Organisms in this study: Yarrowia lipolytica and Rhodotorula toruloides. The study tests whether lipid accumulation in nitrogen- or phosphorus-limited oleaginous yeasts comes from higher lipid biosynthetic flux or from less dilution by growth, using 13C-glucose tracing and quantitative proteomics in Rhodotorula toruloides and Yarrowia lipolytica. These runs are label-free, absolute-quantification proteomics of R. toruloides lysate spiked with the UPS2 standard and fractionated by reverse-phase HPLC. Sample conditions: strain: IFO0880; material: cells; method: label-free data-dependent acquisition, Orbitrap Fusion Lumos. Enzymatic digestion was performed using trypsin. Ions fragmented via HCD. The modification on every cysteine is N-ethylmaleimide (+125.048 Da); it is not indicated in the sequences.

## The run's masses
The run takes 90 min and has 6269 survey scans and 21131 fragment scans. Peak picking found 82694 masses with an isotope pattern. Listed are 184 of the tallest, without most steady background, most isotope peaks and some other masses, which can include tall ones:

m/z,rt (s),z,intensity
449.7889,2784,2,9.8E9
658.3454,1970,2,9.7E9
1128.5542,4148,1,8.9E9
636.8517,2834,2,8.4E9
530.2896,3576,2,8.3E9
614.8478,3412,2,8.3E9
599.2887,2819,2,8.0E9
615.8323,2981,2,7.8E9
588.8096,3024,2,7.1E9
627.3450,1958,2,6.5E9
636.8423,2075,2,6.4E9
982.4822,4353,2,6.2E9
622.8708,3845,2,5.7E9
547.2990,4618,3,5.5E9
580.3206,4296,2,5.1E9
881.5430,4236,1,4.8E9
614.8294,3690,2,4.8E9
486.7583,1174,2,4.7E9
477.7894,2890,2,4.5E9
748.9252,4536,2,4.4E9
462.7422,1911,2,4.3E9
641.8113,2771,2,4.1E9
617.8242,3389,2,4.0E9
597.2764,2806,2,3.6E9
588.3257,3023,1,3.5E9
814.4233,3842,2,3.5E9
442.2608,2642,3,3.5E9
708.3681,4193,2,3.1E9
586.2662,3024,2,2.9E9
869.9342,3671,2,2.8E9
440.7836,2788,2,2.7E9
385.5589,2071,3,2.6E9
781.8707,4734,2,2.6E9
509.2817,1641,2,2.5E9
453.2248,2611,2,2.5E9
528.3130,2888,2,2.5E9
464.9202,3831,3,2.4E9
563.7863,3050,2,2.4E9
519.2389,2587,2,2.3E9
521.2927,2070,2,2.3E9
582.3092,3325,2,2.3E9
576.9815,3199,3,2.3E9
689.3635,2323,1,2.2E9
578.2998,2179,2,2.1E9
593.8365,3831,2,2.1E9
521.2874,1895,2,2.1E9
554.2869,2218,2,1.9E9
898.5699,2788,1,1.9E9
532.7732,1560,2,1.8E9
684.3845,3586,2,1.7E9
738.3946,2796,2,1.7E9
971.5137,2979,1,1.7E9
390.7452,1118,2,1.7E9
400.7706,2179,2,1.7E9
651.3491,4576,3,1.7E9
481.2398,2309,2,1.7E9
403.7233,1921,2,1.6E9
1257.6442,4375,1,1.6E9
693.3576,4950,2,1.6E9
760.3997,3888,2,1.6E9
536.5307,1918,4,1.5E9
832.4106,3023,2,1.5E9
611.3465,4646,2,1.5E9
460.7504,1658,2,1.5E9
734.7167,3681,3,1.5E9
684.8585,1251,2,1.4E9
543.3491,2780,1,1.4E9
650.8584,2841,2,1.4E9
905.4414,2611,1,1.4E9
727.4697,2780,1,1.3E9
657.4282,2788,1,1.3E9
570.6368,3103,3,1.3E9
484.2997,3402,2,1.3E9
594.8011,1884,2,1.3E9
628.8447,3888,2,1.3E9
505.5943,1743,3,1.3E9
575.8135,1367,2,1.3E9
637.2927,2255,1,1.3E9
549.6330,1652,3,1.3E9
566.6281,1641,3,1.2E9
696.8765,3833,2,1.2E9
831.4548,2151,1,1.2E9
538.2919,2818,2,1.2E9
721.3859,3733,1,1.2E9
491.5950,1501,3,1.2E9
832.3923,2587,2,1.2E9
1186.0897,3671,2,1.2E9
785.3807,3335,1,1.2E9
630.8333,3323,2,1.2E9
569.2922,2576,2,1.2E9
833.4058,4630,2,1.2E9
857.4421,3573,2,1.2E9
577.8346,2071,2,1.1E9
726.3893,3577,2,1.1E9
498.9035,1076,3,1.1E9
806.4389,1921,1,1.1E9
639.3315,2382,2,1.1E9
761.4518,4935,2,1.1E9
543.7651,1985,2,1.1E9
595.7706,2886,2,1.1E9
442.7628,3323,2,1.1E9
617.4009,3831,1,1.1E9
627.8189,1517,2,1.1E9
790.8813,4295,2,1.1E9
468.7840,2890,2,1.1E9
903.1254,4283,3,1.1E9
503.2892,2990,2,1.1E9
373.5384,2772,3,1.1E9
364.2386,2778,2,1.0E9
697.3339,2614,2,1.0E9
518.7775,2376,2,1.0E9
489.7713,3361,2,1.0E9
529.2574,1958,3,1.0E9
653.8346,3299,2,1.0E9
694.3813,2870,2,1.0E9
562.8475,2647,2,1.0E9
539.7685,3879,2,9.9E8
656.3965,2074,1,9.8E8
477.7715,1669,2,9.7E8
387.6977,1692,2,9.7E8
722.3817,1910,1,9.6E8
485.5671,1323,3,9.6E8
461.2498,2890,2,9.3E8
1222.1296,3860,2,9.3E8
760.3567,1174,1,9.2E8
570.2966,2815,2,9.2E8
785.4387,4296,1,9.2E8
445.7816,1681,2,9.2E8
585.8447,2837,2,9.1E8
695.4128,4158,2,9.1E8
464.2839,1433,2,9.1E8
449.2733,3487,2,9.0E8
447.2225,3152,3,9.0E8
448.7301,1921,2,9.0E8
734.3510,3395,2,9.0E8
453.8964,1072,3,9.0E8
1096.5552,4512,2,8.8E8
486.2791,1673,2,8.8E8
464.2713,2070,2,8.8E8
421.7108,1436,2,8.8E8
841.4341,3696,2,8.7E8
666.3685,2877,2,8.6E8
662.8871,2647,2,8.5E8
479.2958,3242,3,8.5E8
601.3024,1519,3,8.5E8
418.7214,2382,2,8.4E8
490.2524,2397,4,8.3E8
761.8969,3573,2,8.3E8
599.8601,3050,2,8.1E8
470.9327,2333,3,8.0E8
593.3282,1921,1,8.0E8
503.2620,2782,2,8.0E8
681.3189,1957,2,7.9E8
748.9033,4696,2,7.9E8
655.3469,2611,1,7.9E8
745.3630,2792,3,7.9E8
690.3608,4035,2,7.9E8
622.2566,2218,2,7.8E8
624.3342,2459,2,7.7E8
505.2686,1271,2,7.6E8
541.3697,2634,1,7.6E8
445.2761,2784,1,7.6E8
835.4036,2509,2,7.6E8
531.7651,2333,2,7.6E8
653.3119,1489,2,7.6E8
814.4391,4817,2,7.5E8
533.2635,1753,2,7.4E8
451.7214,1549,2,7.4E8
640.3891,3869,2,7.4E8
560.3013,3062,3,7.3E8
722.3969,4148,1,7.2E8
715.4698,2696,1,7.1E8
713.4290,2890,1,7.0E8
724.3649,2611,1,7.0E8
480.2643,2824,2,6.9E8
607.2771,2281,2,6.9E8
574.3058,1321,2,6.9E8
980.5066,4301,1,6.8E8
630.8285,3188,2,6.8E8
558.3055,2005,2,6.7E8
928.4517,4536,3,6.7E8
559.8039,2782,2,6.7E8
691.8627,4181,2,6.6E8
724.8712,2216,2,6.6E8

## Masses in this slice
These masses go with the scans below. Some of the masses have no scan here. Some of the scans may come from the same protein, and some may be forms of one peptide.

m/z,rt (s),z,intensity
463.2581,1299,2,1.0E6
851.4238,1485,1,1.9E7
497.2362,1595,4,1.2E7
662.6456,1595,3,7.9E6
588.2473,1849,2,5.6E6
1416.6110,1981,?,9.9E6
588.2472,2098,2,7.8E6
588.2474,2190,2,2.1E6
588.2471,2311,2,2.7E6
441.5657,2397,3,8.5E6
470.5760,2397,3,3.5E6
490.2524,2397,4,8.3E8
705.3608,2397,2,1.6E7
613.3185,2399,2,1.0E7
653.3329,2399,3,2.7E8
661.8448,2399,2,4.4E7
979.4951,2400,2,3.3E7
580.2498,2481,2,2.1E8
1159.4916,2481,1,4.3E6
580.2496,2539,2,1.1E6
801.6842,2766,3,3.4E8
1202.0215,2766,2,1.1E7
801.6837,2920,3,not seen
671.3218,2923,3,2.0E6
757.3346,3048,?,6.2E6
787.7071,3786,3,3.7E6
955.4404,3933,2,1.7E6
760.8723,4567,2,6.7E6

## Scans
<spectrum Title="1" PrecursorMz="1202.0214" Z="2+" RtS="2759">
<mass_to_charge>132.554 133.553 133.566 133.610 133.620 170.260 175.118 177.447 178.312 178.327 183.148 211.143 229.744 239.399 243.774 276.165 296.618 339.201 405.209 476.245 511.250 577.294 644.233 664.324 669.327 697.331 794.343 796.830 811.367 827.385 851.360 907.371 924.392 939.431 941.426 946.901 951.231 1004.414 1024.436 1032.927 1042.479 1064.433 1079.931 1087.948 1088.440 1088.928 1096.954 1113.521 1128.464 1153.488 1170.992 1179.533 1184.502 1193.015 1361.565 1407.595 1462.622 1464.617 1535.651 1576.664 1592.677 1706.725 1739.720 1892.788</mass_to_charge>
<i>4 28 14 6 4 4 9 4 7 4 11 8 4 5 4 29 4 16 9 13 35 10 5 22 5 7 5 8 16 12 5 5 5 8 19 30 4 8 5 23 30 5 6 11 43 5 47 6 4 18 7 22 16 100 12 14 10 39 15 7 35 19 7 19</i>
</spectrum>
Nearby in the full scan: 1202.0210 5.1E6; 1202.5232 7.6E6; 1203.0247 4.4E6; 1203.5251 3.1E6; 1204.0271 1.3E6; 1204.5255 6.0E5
Ions assigned:
175.118  y1
183.148  a2
211.143  b2
276.165  y2
339.201  b3
405.209  y3
476.245  y4
511.250  b5
577.294  y5
664.324  y6
697.331  b6
794.343  b7-NH3
796.830  y14^2+
811.367  b7
827.385  y7
851.360  b8-NH3
924.392  y8-NH3
939.431  b9
941.426  y8
946.901  y16^2+
1004.414  y17^2+
1032.927  y18^2+
1042.479  y9
1064.433  b19^2+
1087.948  y19-H2O^2+
1088.440  y19-NH3^2+
1096.954  y19^2+
1153.488  y20^2+
1179.533  y10
1193.015  p-H2O^2+
1361.565  b12
1407.595  y11
1462.622  b13
1464.617  y12
1535.651  y13
1576.664  b14
1592.677  y14
1706.725  y15
1739.720  b15
1892.788  y16
Interpretation: PLQGDWNGAGCHTNYSTAETR
ID confidence: firm
Other candidates: none
Protein: Glutamine synthetase (RHTO0S_13e04434g, A0A061BC96)

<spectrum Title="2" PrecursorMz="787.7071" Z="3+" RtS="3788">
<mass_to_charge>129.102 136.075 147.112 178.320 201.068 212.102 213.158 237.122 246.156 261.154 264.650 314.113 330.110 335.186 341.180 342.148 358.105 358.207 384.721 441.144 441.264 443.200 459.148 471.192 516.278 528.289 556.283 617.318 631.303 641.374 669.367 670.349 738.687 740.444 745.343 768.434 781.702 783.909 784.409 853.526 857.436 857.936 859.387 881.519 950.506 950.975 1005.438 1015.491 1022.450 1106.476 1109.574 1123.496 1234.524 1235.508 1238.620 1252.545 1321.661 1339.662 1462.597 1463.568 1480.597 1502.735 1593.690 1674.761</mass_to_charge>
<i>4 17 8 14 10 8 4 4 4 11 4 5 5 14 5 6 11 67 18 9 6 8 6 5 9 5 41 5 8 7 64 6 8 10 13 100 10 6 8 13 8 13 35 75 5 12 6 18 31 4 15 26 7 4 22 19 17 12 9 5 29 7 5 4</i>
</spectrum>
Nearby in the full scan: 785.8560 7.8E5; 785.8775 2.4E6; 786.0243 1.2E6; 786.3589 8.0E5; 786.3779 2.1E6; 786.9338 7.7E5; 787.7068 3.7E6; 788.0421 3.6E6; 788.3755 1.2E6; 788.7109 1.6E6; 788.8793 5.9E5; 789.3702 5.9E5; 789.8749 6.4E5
Ions assigned:
129.102  y1-H2O
136.075  Imm-Y
147.112  y1
212.102  int. PN
213.158  int. IV
261.154  y2
330.110  int. CE-CO
335.186  b6^2+
341.180  y3-NH3
342.148  int. IC
358.105  int. CE
358.207  y3
384.721  b7^2+
441.264  b8^2+
443.200  b4
471.192  int. ICE
516.278  y5
528.289  a5
556.283  b5
631.303  y6
641.374  a6
669.367  b6
740.444  a7
745.343  y7
768.434  b7
781.702  p-H2O^3+
853.526  a8
859.387  y8
881.519  b8
1005.438  y9-NH3
1022.450  y9
1106.476  y10-NH3
1109.574  b9
1123.496  y10
1234.524  y11-H2O
1235.508  y11-NH3
1238.620  b10
1252.545  y11
1321.661  b11-H2O
1339.662  b11
1462.597  y12-H2O
1463.568  y12-NH3
1480.597  y12
1502.735  b12
1593.690  y13
1674.761  y14-H2O
Interpretation: RGDNIIVICETYNNDGTPNK
ID confidence: firm
Other candidates: none
Protein: Glutamine synthetase (RHTO0S_13e04434g, A0A061BC96)

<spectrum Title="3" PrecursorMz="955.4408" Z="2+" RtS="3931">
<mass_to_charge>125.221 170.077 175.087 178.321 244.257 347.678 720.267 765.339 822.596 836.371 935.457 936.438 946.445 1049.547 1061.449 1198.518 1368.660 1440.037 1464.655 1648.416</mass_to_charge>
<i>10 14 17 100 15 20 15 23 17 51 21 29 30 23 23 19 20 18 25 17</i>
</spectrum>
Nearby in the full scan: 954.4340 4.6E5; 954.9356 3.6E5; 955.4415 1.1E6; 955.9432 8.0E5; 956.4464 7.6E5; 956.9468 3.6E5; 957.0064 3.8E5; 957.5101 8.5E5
Ions assigned: none made
Interpretation: not identified

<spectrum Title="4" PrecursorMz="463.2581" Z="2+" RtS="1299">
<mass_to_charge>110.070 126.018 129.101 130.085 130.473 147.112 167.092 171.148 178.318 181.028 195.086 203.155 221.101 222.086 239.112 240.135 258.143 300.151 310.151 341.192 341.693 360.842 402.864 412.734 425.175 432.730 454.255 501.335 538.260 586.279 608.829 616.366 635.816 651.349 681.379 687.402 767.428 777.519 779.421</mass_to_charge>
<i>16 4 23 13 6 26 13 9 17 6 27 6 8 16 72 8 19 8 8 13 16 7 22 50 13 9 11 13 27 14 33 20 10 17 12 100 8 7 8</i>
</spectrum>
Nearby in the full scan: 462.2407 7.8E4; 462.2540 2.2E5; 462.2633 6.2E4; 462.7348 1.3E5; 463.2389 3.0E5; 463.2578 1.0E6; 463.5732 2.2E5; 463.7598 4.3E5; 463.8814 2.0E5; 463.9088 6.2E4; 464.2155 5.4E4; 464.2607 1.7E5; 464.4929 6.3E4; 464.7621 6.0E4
Ions assigned:
110.070  Imm-H
129.101  y1-H2O
130.085  y1-NH3
147.112  y1
221.101  b2-H2O
239.112  b2
258.143  y2-NH3
310.151  b3
412.734  y7^2+
425.175  b4
454.255  p-H2O^2+
501.335  y4
538.260  b5
616.366  y5
651.349  b6
687.402  y6
Interpretation: THADLLQK
ID confidence: firm
Other candidates: none
Protein: Glutamine synthetase (RHTO0S_13e04434g, A0A061BC96)

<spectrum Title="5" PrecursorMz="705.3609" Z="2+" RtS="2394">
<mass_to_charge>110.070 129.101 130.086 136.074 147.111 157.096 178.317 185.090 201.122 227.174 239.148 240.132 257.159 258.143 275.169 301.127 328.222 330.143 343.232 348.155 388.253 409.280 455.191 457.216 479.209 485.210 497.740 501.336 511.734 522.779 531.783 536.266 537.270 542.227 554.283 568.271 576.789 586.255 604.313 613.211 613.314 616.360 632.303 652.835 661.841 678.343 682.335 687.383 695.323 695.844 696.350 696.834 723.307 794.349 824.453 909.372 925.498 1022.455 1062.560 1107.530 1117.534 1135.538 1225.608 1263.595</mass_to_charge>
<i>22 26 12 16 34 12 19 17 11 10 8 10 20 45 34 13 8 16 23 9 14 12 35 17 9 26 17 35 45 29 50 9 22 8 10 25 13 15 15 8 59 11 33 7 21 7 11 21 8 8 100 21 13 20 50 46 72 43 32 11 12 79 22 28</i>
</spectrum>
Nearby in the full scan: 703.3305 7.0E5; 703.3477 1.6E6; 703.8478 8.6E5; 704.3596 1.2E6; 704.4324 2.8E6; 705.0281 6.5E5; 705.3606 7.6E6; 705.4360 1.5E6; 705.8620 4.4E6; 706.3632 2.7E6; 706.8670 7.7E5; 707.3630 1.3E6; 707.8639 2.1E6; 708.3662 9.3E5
Compared with scan 4, this peptide measures about 484.21 Da heavier. Shared peaks include scan 4's y1, y4 and y5. Moved by the same mass: scan 4's b2 to 723.307 (b6 here), b3 to 794.349 (b7 here), b4 to 909.372 (b8 here), b5 to 1022.455 (b9 here), b6 to 1135.538 (b10 here).
Ions assigned:
110.070  Imm-H
129.101  y1-H2O
130.086  y1-NH3
136.074  Imm-Y
147.111  y1
157.096  a2
185.090  b2
227.174  int. LL
257.159  y2-H2O
258.143  y2-NH3
275.169  y2
301.127  int. YH
330.143  b3-H2O
348.155  b3
388.253  y3
455.191  b8^2+
457.216  a4
485.210  b4
501.336  y4
511.734  b9^2+
522.779  y9-H2O^2+
531.783  y9^2+
568.271  b10^2+
586.255  b5
604.313  y10-H2O^2+
613.314  y10^2+
616.360  y5
632.303  b11^2+
652.835  y11-H2O^2+
661.841  y11^2+
695.323  a6
696.350  p-H2O^2+
696.834  p-NH3^2+
723.307  b6
794.349  b7
824.453  y7
909.372  b8
925.498  y8
1022.455  b9
1062.560  y9
1117.534  b10-H2O
1135.538  b10
1225.608  y10
1263.595  b11
Interpretation: SPYHTHADLLQK
ID confidence: firm
Other candidates: none
Protein: Glutamine synthetase (RHTO0S_13e04434g, A0A061BC96)

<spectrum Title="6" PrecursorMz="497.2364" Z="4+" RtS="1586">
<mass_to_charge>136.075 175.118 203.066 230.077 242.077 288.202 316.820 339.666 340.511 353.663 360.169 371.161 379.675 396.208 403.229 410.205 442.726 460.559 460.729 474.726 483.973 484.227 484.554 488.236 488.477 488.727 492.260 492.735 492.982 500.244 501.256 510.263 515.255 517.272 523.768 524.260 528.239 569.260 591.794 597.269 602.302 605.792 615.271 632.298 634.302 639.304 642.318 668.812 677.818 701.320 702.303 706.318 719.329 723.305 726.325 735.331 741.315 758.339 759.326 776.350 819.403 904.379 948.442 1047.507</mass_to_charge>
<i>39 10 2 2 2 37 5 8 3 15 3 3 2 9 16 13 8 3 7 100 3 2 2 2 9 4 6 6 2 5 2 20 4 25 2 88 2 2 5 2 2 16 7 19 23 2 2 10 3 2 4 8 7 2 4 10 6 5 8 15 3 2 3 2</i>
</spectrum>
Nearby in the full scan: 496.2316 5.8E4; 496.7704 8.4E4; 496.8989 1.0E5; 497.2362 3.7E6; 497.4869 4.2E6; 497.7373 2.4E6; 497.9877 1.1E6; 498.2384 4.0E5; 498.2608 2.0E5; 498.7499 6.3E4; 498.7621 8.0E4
Ions assigned:
136.075  Imm-Y
175.118  y1
203.066  int. SD
230.077  int. DN
288.202  y2
316.820  b7^3+
353.663  b5^2+
360.169  y6^2+
379.675  y7-H2O^2+
403.229  y3
410.205  b6^2+
474.726  b7^2+
492.735  p-H2O^4+
492.982  p-NH3^4+
500.244  y4-NH3
515.255  b8-H2O^2+
517.272  y4
524.260  b8^2+
569.260  b4
605.792  b9^2+
615.271  y5-NH3
632.298  y5
634.302  b10^2+
642.318  b5-CH4SO
668.812  b11-H2O^2+
677.818  b11^2+
701.320  y6-H2O
702.303  y6-NH3
706.318  b5
719.329  y6
726.325  b12-H2O^2+
735.331  b12^2+
758.339  y7-H2O
759.326  y7-NH3
776.350  y7
819.403  b6
948.442  b7
1047.507  b8
Interpretation: RHM[Oxidation]QHIEVYGSDNDLR
ID confidence: firm
Other candidates: none
Protein: Glutamine synthetase (RHTO0S_13e04434g, A0A061BC96)

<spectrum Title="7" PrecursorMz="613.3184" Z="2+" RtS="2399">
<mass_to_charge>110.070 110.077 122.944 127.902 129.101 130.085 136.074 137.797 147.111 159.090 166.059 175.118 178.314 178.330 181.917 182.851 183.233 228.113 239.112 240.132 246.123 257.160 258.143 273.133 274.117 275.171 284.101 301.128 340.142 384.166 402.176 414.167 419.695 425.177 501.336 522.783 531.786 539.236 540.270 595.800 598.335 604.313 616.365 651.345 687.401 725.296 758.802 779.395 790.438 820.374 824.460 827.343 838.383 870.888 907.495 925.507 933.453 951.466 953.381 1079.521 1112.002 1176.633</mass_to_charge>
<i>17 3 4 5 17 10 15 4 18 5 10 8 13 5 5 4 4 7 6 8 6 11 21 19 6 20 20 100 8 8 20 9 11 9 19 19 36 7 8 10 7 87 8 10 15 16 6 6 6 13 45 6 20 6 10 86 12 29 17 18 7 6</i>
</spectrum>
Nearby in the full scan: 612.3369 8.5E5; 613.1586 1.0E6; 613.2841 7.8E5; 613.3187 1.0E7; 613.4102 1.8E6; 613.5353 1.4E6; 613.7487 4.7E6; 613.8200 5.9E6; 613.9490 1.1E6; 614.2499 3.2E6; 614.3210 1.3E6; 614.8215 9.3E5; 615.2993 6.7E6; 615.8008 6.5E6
Against scan 5, this peptide measures about 184.09 Da lighter. The two peak together, so the shorter may have broken off the longer in the ion source. Shared peaks include scan 5's y1, y2, y4, y5, y7, y8 and y9^2+. Shifted by that mass: scan 5's b4 to 301.128 (b2 here), b5 to 402.176 (b3 here), b6 to 539.236 (b4 here), b8 to 725.296 (b6 here), b9 to 838.383 (b7 here).
Ions assigned:
110.070  Imm-H
129.101  y1-H2O
130.085  y1-NH3
136.074  Imm-Y
147.111  y1
239.112  int. HT
257.160  y2-H2O
258.143  y2-NH3
273.133  a2
275.171  y2
301.128  b2
384.166  b3-H2O
402.176  b3
419.695  b7^2+
425.177  int. THAD
501.336  y4
522.783  y9-H2O^2+
531.786  y9^2+
539.236  b4
540.270  b9^2+
604.313  p-H2O^2+
616.365  y5
687.401  y6
725.296  b6
820.374  b7-H2O
824.460  y7
838.383  b7
907.495  y8-H2O
925.507  y8
933.453  b8-H2O
951.466  b8
1079.521  b9
Interpretation: YHTHADLLQK
ID confidence: firm
Other candidates: none
Protein: Glutamine synthetase (RHTO0S_13e04434g, A0A061BC96)

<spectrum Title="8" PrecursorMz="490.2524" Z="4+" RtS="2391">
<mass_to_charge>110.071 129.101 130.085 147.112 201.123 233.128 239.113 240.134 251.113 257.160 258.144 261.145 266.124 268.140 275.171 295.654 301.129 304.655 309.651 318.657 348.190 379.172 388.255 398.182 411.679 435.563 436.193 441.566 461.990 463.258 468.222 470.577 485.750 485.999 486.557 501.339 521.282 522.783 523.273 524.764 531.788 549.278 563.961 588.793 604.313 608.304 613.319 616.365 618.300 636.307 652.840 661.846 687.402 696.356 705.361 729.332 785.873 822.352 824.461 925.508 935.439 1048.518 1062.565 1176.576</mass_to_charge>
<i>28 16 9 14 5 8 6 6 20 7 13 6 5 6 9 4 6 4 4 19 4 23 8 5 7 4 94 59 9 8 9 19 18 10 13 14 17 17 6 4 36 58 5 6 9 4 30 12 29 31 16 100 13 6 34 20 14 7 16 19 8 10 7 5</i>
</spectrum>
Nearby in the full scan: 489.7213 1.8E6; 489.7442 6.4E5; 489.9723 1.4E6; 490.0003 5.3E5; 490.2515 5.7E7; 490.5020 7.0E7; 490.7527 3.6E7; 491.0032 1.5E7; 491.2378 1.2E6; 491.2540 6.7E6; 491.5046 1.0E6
Relative to scan 5, this peptide measures about 548.27 Da heavier. The two peak together, so the shorter may have broken off the longer in the ion source. Recurring here: that scan's y4, y5, y7, y8, y9, y9^2+, y10^2+ and y11^2+. Moved by the same mass, divided by the ion's charge: that scan's b8^2+ to 729.332 (b13^2+ here), b9^2+ to 785.873 (b14^2+ here).
Ions assigned:
110.071  Imm-H
129.101  y1-H2O
130.085  y1-NH3
147.112  y1
201.123  int. LS
239.113  int. HT
251.113  b2
257.160  y2-H2O
258.144  y2-NH3
266.124  int. HQ
275.171  y2
301.129  int. YH
309.651  b6-H2O^2+
318.657  b6^2+
379.172  b3
388.255  y3
398.182  int. PYH
436.193  b4
441.566  y11^3+
461.990  y16^4+
463.258  y8^2+
470.577  y12^3+
485.750  p-H2O^4+
485.999  p-NH3^4+
486.557  b13^3+
501.339  y4
521.282  a5
522.783  y9-H2O^2+
523.273  y9-NH3^2+
531.788  y9^2+
549.278  b5
604.313  y10-H2O^2+
613.319  y10^2+
616.365  y5
618.300  b6-H2O
636.307  b6
652.840  y11-H2O^2+
661.846  y11^2+
687.402  y6
696.356  y12-H2O^2+
705.361  y12^2+
729.332  b13^2+
785.873  b14^2+
824.461  y7
925.508  y8
1062.565  y9
Interpretation: [Acetyl]-AHQGLSPYHTHADLLQK
ID confidence: firm
Other candidates: none
Protein: Glutamine synthetase (RHTO0S_13e04434g, A0A061BC96)

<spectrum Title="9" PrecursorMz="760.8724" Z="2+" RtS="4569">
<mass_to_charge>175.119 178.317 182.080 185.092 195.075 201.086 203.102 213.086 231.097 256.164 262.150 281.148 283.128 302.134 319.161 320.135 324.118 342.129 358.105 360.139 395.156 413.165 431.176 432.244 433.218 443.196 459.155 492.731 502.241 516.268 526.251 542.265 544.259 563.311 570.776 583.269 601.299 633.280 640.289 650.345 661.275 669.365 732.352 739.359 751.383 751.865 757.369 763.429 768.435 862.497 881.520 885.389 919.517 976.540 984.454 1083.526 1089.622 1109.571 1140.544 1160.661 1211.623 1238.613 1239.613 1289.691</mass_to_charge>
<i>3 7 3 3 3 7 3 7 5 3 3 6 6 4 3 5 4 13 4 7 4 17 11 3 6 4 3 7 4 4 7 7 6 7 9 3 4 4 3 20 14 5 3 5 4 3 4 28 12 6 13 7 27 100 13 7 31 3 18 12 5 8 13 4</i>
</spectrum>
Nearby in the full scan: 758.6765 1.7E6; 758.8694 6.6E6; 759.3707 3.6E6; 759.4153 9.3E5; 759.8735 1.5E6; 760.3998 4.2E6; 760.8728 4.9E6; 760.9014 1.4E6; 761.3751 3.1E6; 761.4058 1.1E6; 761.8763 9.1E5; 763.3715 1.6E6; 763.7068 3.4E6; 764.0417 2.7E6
Compared with scan 2, this peptide measures about 840.37 Da lighter. Recurring here: scan 2's b4, b6, b7, b8, b9 and b10. Moved by the same mass: that scan's y9 to 182.080 (y1 here), y10 to 283.128 (y2 here).
Ions assigned:
182.080  y1
283.128  y2
443.196  b4
669.365  b6
751.865  p-H2O^2+
768.435  b7
881.520  b8
1109.571  b9
1238.613  b10
Interpretation: RGDNIIVICETY
ID confidence: good
Other candidates: none
Protein: Glutamine synthetase (RHTO0S_13e04434g, A0A061BC96)

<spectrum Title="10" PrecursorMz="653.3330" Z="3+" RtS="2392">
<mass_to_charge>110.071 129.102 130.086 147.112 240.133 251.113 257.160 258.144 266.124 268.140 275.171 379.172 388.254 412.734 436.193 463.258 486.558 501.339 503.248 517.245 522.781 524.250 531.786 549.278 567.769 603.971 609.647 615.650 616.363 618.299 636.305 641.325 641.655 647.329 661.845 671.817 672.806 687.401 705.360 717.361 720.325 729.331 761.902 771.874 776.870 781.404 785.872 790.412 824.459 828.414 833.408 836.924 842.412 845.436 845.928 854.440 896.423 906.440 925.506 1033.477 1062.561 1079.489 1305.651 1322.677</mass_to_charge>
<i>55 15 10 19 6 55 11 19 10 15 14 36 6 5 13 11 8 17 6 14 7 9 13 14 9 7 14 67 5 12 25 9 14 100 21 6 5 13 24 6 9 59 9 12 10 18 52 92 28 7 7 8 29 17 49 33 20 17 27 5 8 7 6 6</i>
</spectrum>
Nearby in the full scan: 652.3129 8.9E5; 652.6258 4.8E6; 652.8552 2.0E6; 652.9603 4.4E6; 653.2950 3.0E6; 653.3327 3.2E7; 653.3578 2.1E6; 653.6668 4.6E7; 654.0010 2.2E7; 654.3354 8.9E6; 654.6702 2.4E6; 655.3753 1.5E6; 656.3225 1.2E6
The same neutral mass as scan 8, at another charge and at about the same time. Shared peaks include scan 8's y6, y7, y8, y8^2+, y9, y9^2+, y11^2+ and y12^2+.
Ions assigned:
110.071  Imm-H
129.102  y1-H2O
130.086  y1-NH3
147.112  y1
251.113  b2
257.160  y2-H2O
258.144  y2-NH3
266.124  int. HQ
275.171  y2
379.172  b3
388.254  y3
412.734  y7^2+
436.193  b4
463.258  y8^2+
501.339  y4
517.245  b9^2+
522.781  y9-H2O^2+
531.786  y9^2+
549.278  b5
567.769  b10^2+
615.650  y16^3+
616.363  y5
618.299  b6-H2O
636.305  b6
647.329  p-H2O^3+
661.845  y11^2+
671.817  b12^2+
687.401  y6
705.360  y12^2+
720.325  b13-H2O^2+
729.331  b13^2+
761.902  y13^2+
776.870  b14-H2O^2+
781.404  y14-H2O^2+
785.872  b14^2+
790.412  y14^2+
824.459  y7
833.408  b15-H2O^2+
842.412  b15^2+
845.436  y15-H2O^2+
845.928  y15-NH3^2+
854.440  y15^2+
896.423  b8
906.440  b16^2+
925.506  y8
1033.477  b9
1062.561  y9
1305.651  y11-NH3
1322.677  y11
Interpretation: [Acetyl]-AHQGLSPYHTHADLLQK
ID confidence: firm
Other candidates: none
Protein: Glutamine synthetase (RHTO0S_13e04434g, A0A061BC96)

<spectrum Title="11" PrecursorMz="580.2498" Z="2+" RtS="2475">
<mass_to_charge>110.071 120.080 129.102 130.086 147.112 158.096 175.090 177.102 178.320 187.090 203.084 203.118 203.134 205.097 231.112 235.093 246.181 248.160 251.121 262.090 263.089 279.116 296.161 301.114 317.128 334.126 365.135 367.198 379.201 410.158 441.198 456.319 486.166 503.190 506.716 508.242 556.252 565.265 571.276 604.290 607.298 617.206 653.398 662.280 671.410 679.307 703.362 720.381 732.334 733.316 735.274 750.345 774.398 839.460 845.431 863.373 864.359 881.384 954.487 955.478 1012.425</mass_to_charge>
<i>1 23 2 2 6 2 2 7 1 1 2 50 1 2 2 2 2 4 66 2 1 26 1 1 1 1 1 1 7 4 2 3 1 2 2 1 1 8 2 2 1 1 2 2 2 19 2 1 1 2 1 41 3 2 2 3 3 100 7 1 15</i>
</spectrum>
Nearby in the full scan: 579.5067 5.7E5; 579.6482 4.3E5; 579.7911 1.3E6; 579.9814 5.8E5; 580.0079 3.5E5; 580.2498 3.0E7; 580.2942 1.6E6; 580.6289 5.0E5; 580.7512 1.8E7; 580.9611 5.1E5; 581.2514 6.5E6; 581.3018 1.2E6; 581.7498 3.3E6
Ions assigned:
120.080  Imm-F
129.102  y1-H2O
130.086  y1-NH3
147.112  y1
175.090  int. MA-CO
203.084  int. MA
235.093  int. MM-CO
248.160  y2
251.121  a2
263.089  int. MM
279.116  b2
301.114  int. NGE
317.128  int. MAN
334.126  int. MMA
379.201  y3
410.158  b3
441.198  y8^2+
506.716  y9^2+
508.242  y4
565.265  y5
662.280  y6-NH3
679.307  y6
732.334  y7-H2O
733.316  y7-NH3
750.345  y7
863.373  y8-H2O
864.359  y8-NH3
881.384  y8
1012.425  y9
Interpretation: FMMANGEMTK
ID confidence: firm
Other candidates: none
Protein: Rab GDP dissociation inhibitor (FGENESH: predicted gene_5.452, A0A0K3CII9)

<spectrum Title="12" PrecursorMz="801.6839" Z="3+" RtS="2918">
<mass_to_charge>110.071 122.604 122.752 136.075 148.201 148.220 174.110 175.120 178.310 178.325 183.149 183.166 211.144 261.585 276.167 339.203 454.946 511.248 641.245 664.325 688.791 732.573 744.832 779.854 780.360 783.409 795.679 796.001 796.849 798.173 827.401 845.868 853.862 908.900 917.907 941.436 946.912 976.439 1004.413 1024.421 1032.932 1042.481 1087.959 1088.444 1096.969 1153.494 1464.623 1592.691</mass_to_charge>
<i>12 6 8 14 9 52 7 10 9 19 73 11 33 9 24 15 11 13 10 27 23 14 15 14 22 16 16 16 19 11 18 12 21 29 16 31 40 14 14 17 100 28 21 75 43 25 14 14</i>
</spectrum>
The same neutral mass as scan 1, in a different charge state, but 3 min later. Recurring here: scan 1's y12, y14, y14^2+, y16^2+, y17^2+, y18^2+, y19^2+ and y20^2+.
Ions assigned:
110.071  Imm-H
136.075  Imm-Y
175.120  y1
183.149  a2
211.144  b2
276.167  y2
339.203  b3
511.248  b5
664.325  y6
795.679  p-H2O^3+
796.001  p-NH3^3+
796.849  y14^2+
827.401  y7
853.862  y15^2+
941.436  y8
946.912  y16^2+
1004.413  y17^2+
1024.421  y18-NH3^2+
1032.932  y18^2+
1042.481  y9
1087.959  y19-H2O^2+
1088.444  y19-NH3^2+
1096.969  y19^2+
1153.494  y20^2+
1464.623  y12
1592.691  y14
Interpretation: PLQGDWNGAGCHTNYSTAETR
ID confidence: firm
Other candidates: none
Protein: Glutamine synthetase (RHTO0S_13e04434g, A0A061BC96)

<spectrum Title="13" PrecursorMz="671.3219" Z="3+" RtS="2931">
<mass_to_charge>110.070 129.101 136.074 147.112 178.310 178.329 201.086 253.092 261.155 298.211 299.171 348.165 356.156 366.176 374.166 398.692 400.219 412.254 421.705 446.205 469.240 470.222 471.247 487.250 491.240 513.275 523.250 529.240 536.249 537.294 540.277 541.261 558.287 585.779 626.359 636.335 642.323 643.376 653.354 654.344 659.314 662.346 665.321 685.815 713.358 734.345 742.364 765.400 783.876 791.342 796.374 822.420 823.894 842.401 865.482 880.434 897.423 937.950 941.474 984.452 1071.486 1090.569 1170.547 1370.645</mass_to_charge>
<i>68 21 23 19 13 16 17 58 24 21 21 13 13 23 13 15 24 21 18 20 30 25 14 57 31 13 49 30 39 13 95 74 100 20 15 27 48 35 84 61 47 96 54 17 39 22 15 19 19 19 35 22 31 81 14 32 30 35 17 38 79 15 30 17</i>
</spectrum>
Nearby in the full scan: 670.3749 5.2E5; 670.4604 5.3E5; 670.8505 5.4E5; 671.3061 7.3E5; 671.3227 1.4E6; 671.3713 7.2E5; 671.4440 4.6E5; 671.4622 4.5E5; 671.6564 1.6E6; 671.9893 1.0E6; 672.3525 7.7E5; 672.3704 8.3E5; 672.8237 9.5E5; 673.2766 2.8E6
Ions assigned:
110.070  Imm-H
129.101  y1-H2O
136.074  Imm-Y
147.112  y1
201.086  int. AE
253.092  b2
348.165  b3-H2O
366.176  b3
398.692  y6^2+
421.705  b7^2+
446.205  y3
529.240  b4
536.249  y9^2+
585.779  y10^2+
642.323  b5
659.314  y5
665.321  p-H2O^3+
685.815  y12^2+
713.358  b6
734.345  b13^2+
742.364  y13^2+
783.876  b14^2+
796.374  y6
823.894  y14^2+
842.401  b7
880.434  y15^2+
897.423  y7
937.950  y16^2+
941.474  b8
984.452  y8
1071.486  y9
1170.547  y10
1370.645  y12
Interpretation: HDIYIAEVSSTHNVCAK
ID confidence: firm
Other candidates: none
Protein: Rab GDP dissociation inhibitor (FGENESH: predicted gene_5.452, A0A0K3CII9)

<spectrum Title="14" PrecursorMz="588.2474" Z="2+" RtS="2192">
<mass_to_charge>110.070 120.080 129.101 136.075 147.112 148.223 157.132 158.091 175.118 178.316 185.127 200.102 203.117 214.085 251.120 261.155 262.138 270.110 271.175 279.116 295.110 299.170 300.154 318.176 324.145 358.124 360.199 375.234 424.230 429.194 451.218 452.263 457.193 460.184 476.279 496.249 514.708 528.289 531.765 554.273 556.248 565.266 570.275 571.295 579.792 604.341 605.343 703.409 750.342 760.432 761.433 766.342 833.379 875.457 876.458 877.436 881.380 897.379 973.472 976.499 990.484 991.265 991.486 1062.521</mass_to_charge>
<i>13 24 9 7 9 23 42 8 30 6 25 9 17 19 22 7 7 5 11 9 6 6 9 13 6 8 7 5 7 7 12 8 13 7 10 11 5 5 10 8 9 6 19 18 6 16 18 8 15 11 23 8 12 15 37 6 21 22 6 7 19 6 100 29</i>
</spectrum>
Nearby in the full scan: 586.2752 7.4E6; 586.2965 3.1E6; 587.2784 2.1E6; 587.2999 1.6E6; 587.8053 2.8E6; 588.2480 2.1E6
Relative to scan 11, this peptide measures about 16.00 Da heavier. Shared peaks include scan 11's b2, y1, y5 and y7. Shifted by that mass, divided by the ion's charge: that scan's y8 to 897.379, y9^2+ to 514.708.
Ions assigned:
120.080  Imm-F
129.101  y1-H2O
147.112  y1
251.120  a2
279.116  b2
514.708  y9^2+
556.248  p-CH4SO^2+
565.266  y5
750.342  y7
833.379  y8-CH4SO
897.379  y8
Interpretation: FMM[Oxidation]ANGEMTK
ID confidence: fair
Other candidates: FM[Oxidation]MANGEMTK (speculative)
Positional isomers that this scan does not fully resolve.
Protein: Rab GDP dissociation inhibitor (FGENESH: predicted gene_5.452, A0A0K3CII9)

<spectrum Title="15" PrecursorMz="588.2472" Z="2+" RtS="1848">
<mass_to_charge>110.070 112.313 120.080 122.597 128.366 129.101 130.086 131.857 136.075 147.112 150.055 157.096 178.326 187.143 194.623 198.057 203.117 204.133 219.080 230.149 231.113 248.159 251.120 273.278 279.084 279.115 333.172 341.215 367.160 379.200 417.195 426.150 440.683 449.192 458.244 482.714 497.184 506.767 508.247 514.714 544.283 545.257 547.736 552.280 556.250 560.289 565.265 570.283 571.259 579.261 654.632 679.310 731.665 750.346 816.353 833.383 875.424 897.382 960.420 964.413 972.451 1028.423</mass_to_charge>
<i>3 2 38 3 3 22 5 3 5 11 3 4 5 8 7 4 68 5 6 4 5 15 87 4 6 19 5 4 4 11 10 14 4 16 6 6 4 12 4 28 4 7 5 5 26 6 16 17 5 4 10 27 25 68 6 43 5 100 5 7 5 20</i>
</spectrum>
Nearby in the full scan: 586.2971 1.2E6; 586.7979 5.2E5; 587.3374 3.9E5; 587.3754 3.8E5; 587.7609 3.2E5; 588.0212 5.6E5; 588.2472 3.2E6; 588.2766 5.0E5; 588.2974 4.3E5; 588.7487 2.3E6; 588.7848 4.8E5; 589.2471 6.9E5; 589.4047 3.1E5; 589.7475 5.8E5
Compared with scan 11, this peptide measures about 15.99 Da heavier. Recurring here: scan 11's b2, y1, y2, y3, y4, y5, y6 and y7. Moved by the same mass, divided by the ion's charge: scan 11's b3 to 426.150, y8 to 897.382, y8^2+ to 449.192, y9 to 1028.423, y9^2+ to 514.714.
Ions assigned:
120.080  Imm-F
129.101  y1-H2O
130.086  y1-NH3
147.112  y1
219.080  int. M[Oxidation]A
230.149  y2-H2O
248.159  y2
251.120  a2
279.084  int. MM[Oxidation]
279.115  b2
367.160  y7-NH3^2+
379.200  y3
417.195  y8-CH4SO^2+
426.150  b3
440.683  y8-NH3^2+
449.192  y8^2+
482.714  y9-CH4SO^2+
497.184  b4
508.247  y4
514.714  y9^2+
556.250  p-CH4SO^2+
565.265  y5
679.310  y6
750.346  y7
833.383  y8-CH4SO
897.382  y8
1028.423  y9
Interpretation: FMM[Oxidation]ANGEMTK
ID confidence: firm
Other candidates: none
Protein: Rab GDP dissociation inhibitor (FGENESH: predicted gene_5.452, A0A0K3CII9)

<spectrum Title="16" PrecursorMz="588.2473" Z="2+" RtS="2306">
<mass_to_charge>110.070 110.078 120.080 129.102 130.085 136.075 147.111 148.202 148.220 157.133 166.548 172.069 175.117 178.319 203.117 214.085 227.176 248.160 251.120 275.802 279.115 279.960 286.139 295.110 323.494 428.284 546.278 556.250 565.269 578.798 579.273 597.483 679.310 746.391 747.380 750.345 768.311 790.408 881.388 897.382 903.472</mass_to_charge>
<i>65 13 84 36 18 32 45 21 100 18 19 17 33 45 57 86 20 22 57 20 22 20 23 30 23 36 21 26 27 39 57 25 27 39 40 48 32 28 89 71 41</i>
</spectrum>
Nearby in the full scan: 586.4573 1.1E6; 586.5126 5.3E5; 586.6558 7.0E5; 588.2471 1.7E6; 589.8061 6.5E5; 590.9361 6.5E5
Same precursor as scan 15, but 8 min later. Recurring here: scan 15's b2, y1, y2, y5, y6, y7 and y8.
Ions assigned:
120.080  Imm-F
129.102  y1-H2O
130.085  y1-NH3
147.111  y1
248.160  y2
251.120  a2
279.115  b2
556.250  p-CH4SO^2+
565.269  y5
679.310  y6
750.345  y7
897.382  y8
Interpretation: FMM[Oxidation]ANGEMTK
ID confidence: tentative
Other candidates: FM[Oxidation]MANGEMTK (tentative)
Positional isomers that this scan does not fully resolve.
Protein: Rab GDP dissociation inhibitor (FGENESH: predicted gene_5.452, A0A0K3CII9)

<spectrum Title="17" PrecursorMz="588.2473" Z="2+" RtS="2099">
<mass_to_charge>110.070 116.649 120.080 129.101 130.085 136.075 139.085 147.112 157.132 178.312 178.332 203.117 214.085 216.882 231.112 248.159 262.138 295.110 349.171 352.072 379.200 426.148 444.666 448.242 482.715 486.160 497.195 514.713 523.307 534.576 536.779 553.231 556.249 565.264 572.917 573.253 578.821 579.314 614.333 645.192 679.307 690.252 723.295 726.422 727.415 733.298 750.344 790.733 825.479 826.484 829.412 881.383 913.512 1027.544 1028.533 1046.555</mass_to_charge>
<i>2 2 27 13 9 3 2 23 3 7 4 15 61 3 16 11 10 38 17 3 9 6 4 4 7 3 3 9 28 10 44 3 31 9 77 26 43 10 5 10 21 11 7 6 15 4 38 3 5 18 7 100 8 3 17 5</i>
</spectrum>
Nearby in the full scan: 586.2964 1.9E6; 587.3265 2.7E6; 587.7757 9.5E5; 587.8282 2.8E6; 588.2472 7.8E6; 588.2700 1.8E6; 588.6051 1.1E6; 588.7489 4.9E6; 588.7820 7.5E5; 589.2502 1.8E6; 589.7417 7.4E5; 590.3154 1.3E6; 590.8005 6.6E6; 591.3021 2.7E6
Same precursor as scan 15, but 4 min later. A modification may sit on another residue here, which would move the fragments between the two sites. Shared peaks include scan 15's b3, y1, y2, y3, y5, y6, y7 and y9^2+.
Ions assigned:
120.080  Imm-F
129.101  y1-H2O
130.085  y1-NH3
147.112  y1
231.112  b2-CH4SO
248.159  y2
295.110  b2
379.200  y3
426.148  b3
482.715  y9-CH4SO^2+
514.713  y9^2+
556.249  p-CH4SO^2+
565.264  y5
679.307  y6
733.298  b7-CH4SO
750.344  y7
881.383  y8
Interpretation: FM[Oxidation]MANGEMTK
ID confidence: firm
Other candidates: none
Protein: Rab GDP dissociation inhibitor (FGENESH: predicted gene_5.452, A0A0K3CII9)

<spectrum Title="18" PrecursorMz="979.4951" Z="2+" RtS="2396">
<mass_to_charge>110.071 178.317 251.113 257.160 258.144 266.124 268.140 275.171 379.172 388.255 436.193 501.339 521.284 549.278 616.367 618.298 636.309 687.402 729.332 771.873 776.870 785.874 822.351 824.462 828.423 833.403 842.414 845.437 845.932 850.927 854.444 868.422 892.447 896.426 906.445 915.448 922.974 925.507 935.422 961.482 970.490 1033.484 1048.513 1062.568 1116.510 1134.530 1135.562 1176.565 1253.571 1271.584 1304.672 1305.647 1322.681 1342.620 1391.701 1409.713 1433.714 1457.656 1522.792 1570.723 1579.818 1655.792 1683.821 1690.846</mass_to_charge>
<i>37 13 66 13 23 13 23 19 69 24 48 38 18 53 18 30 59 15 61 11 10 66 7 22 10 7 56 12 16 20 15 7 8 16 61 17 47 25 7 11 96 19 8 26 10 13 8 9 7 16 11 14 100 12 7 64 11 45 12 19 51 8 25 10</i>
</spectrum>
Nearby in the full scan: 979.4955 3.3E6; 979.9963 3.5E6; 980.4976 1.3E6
The same neutral mass as scan 10, at another charge and at about the same time. Shared peaks include that scan's y4, y5, y6, y7, y8, y9, y11 and y15^2+.
Ions assigned:
110.071  Imm-H
251.113  b2
257.160  y2-H2O
258.144  y2-NH3
266.124  int. HQ
275.171  y2
379.172  b3
388.255  y3
436.193  b4
501.339  y4
521.284  a5
549.278  b5
616.367  y5
618.298  b6-H2O
636.309  b6
687.402  y6
729.332  b13^2+
776.870  b14-H2O^2+
785.874  b14^2+
824.462  y7
833.403  b15-H2O^2+
842.414  b15^2+
845.437  y15-H2O^2+
845.932  y15-NH3^2+
854.444  y15^2+
896.426  b8
906.445  b16^2+
922.974  y16^2+
925.507  y8
970.490  p-H2O^2+
1033.484  b9
1062.568  y9
1116.510  b10-H2O
1134.530  b10
1253.571  b11-H2O
1271.584  b11
1304.672  y11-H2O
1305.647  y11-NH3
1322.681  y11
1342.620  b12
1391.701  y12-H2O
1409.713  y12
1457.656  b13
1522.792  y13
1579.818  y14
1683.821  b15
1690.846  y15-NH3
Interpretation: [Acetyl]-AHQGLSPYHTHADLLQK
ID confidence: firm
Other candidates: none
Protein: Glutamine synthetase (RHTO0S_13e04434g, A0A061BC96)

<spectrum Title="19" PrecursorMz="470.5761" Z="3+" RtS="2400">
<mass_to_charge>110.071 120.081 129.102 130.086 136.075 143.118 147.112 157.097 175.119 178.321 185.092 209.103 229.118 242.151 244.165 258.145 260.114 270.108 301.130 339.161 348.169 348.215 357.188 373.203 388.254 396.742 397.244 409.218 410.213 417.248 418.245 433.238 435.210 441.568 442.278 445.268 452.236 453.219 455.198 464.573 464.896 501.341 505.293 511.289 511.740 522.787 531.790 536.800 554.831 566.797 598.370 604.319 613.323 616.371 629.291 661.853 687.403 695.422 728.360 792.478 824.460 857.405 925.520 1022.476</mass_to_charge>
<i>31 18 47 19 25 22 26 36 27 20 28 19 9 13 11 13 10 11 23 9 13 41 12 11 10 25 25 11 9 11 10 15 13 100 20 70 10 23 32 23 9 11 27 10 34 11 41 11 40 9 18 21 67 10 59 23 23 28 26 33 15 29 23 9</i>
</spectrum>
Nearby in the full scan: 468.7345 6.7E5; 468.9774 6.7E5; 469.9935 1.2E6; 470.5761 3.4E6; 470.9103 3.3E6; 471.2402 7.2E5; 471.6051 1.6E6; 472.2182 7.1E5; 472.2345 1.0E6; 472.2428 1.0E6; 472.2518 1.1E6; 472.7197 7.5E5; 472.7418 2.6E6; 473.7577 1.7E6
Same neutral mass as scan 5, at another charge and at about the same time. The peaks in common include that scan's y1, y3, y4, y5, y7, y9^2+, y10^2+ and y11^2+.
Ions assigned:
110.071  Imm-H
129.102  y1-H2O
130.086  y1-NH3
136.075  Imm-Y
147.112  y1
157.097  a2
185.092  b2
258.145  y2-NH3
388.254  y3
409.218  y10^3+
441.568  y11^3+
455.198  b8^2+
464.573  p-H2O^3+
464.896  p-NH3^3+
501.341  y4
511.740  b9^2+
522.787  y9-H2O^2+
531.790  y9^2+
604.319  y10-H2O^2+
613.323  y10^2+
616.371  y5
661.853  y11^2+
687.403  y6
824.460  y7
925.520  y8
1022.476  b9
Interpretation: SPYHTHADLLQK
ID confidence: firm
Other candidates: none
Protein: Glutamine synthetase (RHTO0S_13e04434g, A0A061BC96)

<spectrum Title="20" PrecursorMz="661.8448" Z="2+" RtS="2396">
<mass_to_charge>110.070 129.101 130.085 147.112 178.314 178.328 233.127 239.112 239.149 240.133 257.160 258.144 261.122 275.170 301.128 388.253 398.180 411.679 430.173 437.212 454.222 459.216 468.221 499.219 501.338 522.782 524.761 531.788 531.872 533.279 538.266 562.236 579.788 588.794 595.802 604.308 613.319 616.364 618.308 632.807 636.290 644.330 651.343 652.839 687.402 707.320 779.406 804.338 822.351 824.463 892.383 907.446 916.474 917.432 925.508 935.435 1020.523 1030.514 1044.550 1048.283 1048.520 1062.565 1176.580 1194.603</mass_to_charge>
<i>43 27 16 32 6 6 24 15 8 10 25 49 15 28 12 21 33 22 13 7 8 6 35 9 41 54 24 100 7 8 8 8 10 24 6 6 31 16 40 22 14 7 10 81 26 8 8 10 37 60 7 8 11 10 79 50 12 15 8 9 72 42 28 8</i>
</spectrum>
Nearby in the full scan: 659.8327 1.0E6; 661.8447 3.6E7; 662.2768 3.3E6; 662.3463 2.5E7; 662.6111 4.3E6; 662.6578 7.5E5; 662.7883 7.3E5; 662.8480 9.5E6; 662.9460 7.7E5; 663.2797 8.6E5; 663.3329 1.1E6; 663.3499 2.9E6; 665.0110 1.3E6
Relative to scan 19, this peptide measures about 87.03 Da lighter. The two peak together, so the shorter may have broken off the longer in the ion source. The peaks in common include that scan's y3, y4, y5, y6, y7, y8, y9^2+ and y10^2+. Shifted by that mass, divided by the ion's charge: that scan's b8^2+ to 411.679 (b7^2+ here), b9 to 935.435 (b8 here), b9^2+ to 468.221 (b8^2+ here).
Ions assigned:
110.070  Imm-H
129.101  y1-H2O
130.085  y1-NH3
147.112  y1
233.127  a2
239.112  int. HT
257.160  y2-H2O
258.144  y2-NH3
261.122  b2
275.170  y2
301.128  int. YH
388.253  y3
398.180  b3
411.679  b7^2+
437.212  int. HADL
459.216  b8-H2O^2+
468.221  b8^2+
501.338  y4
522.782  y9-H2O^2+
524.761  b9^2+
531.788  y9^2+
579.788  b10-H2O^2+
588.794  b10^2+
604.308  y10-H2O^2+
613.319  y10^2+
616.364  y5
636.290  b5
652.839  p-H2O^2+
687.402  y6
707.320  b6
804.338  b7-H2O
822.351  b7
824.463  y7
917.432  b8-H2O
925.508  y8
935.435  b8
1020.523  a9
1030.514  b9-H2O
1044.550  y9-H2O
1048.520  b9
1062.565  y9
1176.580  b10
Interpretation: PYHTHADLLQK
ID confidence: firm
Other candidates: none
Protein: Glutamine synthetase (RHTO0S_13e04434g, A0A061BC96)

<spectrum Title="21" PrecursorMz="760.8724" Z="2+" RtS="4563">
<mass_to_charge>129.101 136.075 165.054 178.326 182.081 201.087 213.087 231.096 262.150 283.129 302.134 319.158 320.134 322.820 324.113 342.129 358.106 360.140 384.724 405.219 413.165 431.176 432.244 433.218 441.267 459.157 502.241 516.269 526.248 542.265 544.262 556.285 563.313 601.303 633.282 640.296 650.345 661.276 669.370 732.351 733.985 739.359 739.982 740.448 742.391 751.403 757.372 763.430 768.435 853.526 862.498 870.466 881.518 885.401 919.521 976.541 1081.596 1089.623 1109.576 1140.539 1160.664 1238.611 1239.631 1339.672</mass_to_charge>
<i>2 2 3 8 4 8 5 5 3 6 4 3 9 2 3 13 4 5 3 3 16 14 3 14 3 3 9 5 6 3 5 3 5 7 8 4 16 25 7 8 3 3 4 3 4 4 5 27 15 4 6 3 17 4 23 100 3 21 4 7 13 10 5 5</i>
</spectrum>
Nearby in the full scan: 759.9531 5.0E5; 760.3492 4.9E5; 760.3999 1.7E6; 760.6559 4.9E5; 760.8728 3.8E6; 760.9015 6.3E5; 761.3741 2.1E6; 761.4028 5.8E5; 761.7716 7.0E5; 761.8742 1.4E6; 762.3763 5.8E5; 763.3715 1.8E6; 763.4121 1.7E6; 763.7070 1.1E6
The same precursor as scan 9 and at about the same time. Recurring here: that scan's b6, b7, b8, b9, b10, y1 and y2.
Ions assigned:
136.075  Imm-Y
182.081  y1
283.129  y2
384.724  b7^2+
441.267  b8^2+
556.285  b5
669.370  b6
751.403  b7-NH3
768.435  b7
853.526  a8
881.518  b8
1109.576  b9
1238.611  b10
1339.672  b11
Interpretation: RGDNIIVICETY
ID confidence: firm
Other candidates: none
Protein: Glutamine synthetase (RHTO0S_13e04434g, A0A061BC96)

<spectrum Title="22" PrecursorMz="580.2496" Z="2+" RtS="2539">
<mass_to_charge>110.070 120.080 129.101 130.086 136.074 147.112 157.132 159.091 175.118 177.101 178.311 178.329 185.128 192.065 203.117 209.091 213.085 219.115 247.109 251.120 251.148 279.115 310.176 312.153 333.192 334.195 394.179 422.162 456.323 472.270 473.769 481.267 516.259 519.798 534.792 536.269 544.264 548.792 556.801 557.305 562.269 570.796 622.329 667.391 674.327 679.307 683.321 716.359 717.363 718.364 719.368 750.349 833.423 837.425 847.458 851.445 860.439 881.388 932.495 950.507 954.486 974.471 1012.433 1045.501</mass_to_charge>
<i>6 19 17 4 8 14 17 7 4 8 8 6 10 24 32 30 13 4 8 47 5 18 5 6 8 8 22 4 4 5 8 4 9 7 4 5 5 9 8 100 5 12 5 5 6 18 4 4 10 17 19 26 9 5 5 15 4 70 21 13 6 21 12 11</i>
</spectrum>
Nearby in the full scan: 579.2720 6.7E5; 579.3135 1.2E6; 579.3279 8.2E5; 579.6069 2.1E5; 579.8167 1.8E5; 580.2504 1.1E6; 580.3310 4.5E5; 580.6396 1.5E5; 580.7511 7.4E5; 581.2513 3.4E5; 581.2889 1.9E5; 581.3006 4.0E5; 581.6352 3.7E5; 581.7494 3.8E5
Same precursor as scan 11. Recurring here: scan 11's b2, y1, y6, y7, y8 and y9.
Ions assigned:
120.080  Imm-F
129.101  y1-H2O
130.086  y1-NH3
147.112  y1
251.120  a2
279.115  b2
679.307  y6
750.349  y7
881.388  y8
1012.433  y9
Interpretation: FMMANGEMTK
ID confidence: firm
Other candidates: none
Protein: Rab GDP dissociation inhibitor (FGENESH: predicted gene_5.452, A0A0K3CII9)

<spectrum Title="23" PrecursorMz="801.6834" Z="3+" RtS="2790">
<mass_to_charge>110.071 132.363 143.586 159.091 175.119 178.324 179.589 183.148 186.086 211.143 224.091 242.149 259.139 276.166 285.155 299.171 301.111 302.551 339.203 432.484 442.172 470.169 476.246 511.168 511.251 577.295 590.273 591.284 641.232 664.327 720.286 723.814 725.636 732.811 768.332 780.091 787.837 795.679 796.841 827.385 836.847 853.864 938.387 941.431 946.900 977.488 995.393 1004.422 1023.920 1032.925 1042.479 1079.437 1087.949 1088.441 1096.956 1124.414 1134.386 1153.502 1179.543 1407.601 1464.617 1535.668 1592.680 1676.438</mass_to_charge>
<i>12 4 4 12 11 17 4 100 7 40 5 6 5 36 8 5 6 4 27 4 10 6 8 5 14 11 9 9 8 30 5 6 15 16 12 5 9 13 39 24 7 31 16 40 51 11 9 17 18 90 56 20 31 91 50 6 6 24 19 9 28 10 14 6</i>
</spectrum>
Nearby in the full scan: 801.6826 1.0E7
The same neutral mass as scan 1, at another charge. The peaks in common include that scan's y13, y14, y14^2+, y16^2+, y17^2+, y18^2+, y19^2+ and y20^2+.
Ions assigned:
110.071  Imm-H
159.091  Imm-W
175.119  y1
183.148  a2
186.086  int. QG
211.143  b2
242.149  int. LQ
259.139  y2-NH3
276.166  y2
299.171  int. LQG
339.203  b3
476.246  y4
511.251  b5
577.295  y5
590.273  y10^2+
664.327  y6
723.814  y12-H2O^2+
732.811  y12^2+
768.332  y13^2+
787.837  y14-H2O^2+
795.679  p-H2O^3+
796.841  y14^2+
827.385  y7
853.864  y15^2+
938.387  y16-NH3^2+
941.431  y8
946.900  y16^2+
1004.422  y17^2+
1023.920  y18-H2O^2+
1032.925  y18^2+
1042.479  y9
1087.949  y19-H2O^2+
1088.441  y19-NH3^2+
1096.956  y19^2+
1153.502  y20^2+
1179.543  y10
1407.601  y11
1464.617  y12
1535.668  y13
1592.680  y14
Interpretation: PLQGDWNGAGCHTNYSTAETR
ID confidence: firm
Other candidates: none
Protein: Glutamine synthetase (RHTO0S_13e04434g, A0A061BC96)

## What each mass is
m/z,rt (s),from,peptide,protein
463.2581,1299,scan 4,THADLLQK,Glutamine synthetase (A0A061BC96)
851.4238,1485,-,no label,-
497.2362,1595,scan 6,RHM[Oxidation]QHIEVYGSDNDLR,Glutamine synthetase (A0A061BC96)
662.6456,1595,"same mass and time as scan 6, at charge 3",RHM[Oxidation]QHIEVYGSDNDLR,Glutamine synthetase (A0A061BC96)
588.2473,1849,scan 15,FMM[Oxidation]ANGEMTK,Rab GDP dissociation inhibitor (A0A0K3CII9)
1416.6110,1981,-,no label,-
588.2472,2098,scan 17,FM[Oxidation]MANGEMTK,Rab GDP dissociation inhibitor (A0A0K3CII9)
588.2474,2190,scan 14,FMM[Oxidation]ANGEMTK (site uncertain),Rab GDP dissociation inhibitor (A0A0K3CII9)
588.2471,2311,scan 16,FMM[Oxidation]ANGEMTK (site uncertain),Rab GDP dissociation inhibitor (A0A0K3CII9)
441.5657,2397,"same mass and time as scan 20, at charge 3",PYHTHADLLQK,Glutamine synthetase (A0A061BC96)
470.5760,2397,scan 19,SPYHTHADLLQK,Glutamine synthetase (A0A061BC96)
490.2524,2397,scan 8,[Acetyl]-AHQGLSPYHTHADLLQK,Glutamine synthetase (A0A061BC96)
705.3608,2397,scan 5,SPYHTHADLLQK,Glutamine synthetase (A0A061BC96)
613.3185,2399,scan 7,YHTHADLLQK,Glutamine synthetase (A0A061BC96)
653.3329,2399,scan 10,[Acetyl]-AHQGLSPYHTHADLLQK,Glutamine synthetase (A0A061BC96)
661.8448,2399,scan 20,PYHTHADLLQK,Glutamine synthetase (A0A061BC96)
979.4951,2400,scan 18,[Acetyl]-AHQGLSPYHTHADLLQK,Glutamine synthetase (A0A061BC96)
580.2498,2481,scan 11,FMMANGEMTK,Rab GDP dissociation inhibitor (A0A0K3CII9)
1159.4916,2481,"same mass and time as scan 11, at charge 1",FMMANGEMTK,Rab GDP dissociation inhibitor (A0A0K3CII9)
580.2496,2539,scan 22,FMMANGEMTK,Rab GDP dissociation inhibitor (A0A0K3CII9)
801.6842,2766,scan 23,PLQGDWNGAGCHTNYSTAETR,Glutamine synthetase (A0A061BC96)
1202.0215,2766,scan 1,PLQGDWNGAGCHTNYSTAETR,Glutamine synthetase (A0A061BC96)
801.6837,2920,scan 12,PLQGDWNGAGCHTNYSTAETR,Glutamine synthetase (A0A061BC96)
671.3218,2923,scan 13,HDIYIAEVSSTHNVCAK,Rab GDP dissociation inhibitor (A0A0K3CII9)
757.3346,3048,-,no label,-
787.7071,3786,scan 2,RGDNIIVICETYNNDGTPNK,Glutamine synthetase (A0A061BC96)
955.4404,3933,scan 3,no label,-
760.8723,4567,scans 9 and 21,RGDNIIVICETY,Glutamine synthetase (A0A061BC96)

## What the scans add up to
- Scans 1, 2, 4, 5, 6, 7, 8, 9, 10, 12, 18, 19, 20, 21 and 23: 9 peptides of Glutamine synthetase (RHTO0S_13e04434g, A0A061BC96). These scans cover residues 2-18, 92-111, 243-263 and 281-296 of its 360 residues.
- Scans 11, 13, 14, 15, 16, 17 and 22: 2 peptides of Rab GDP dissociation inhibitor (FGENESH: predicted gene_5.452, A0A0K3CII9). These scans cover residues 78-87 and 340-356 of its 452 residues.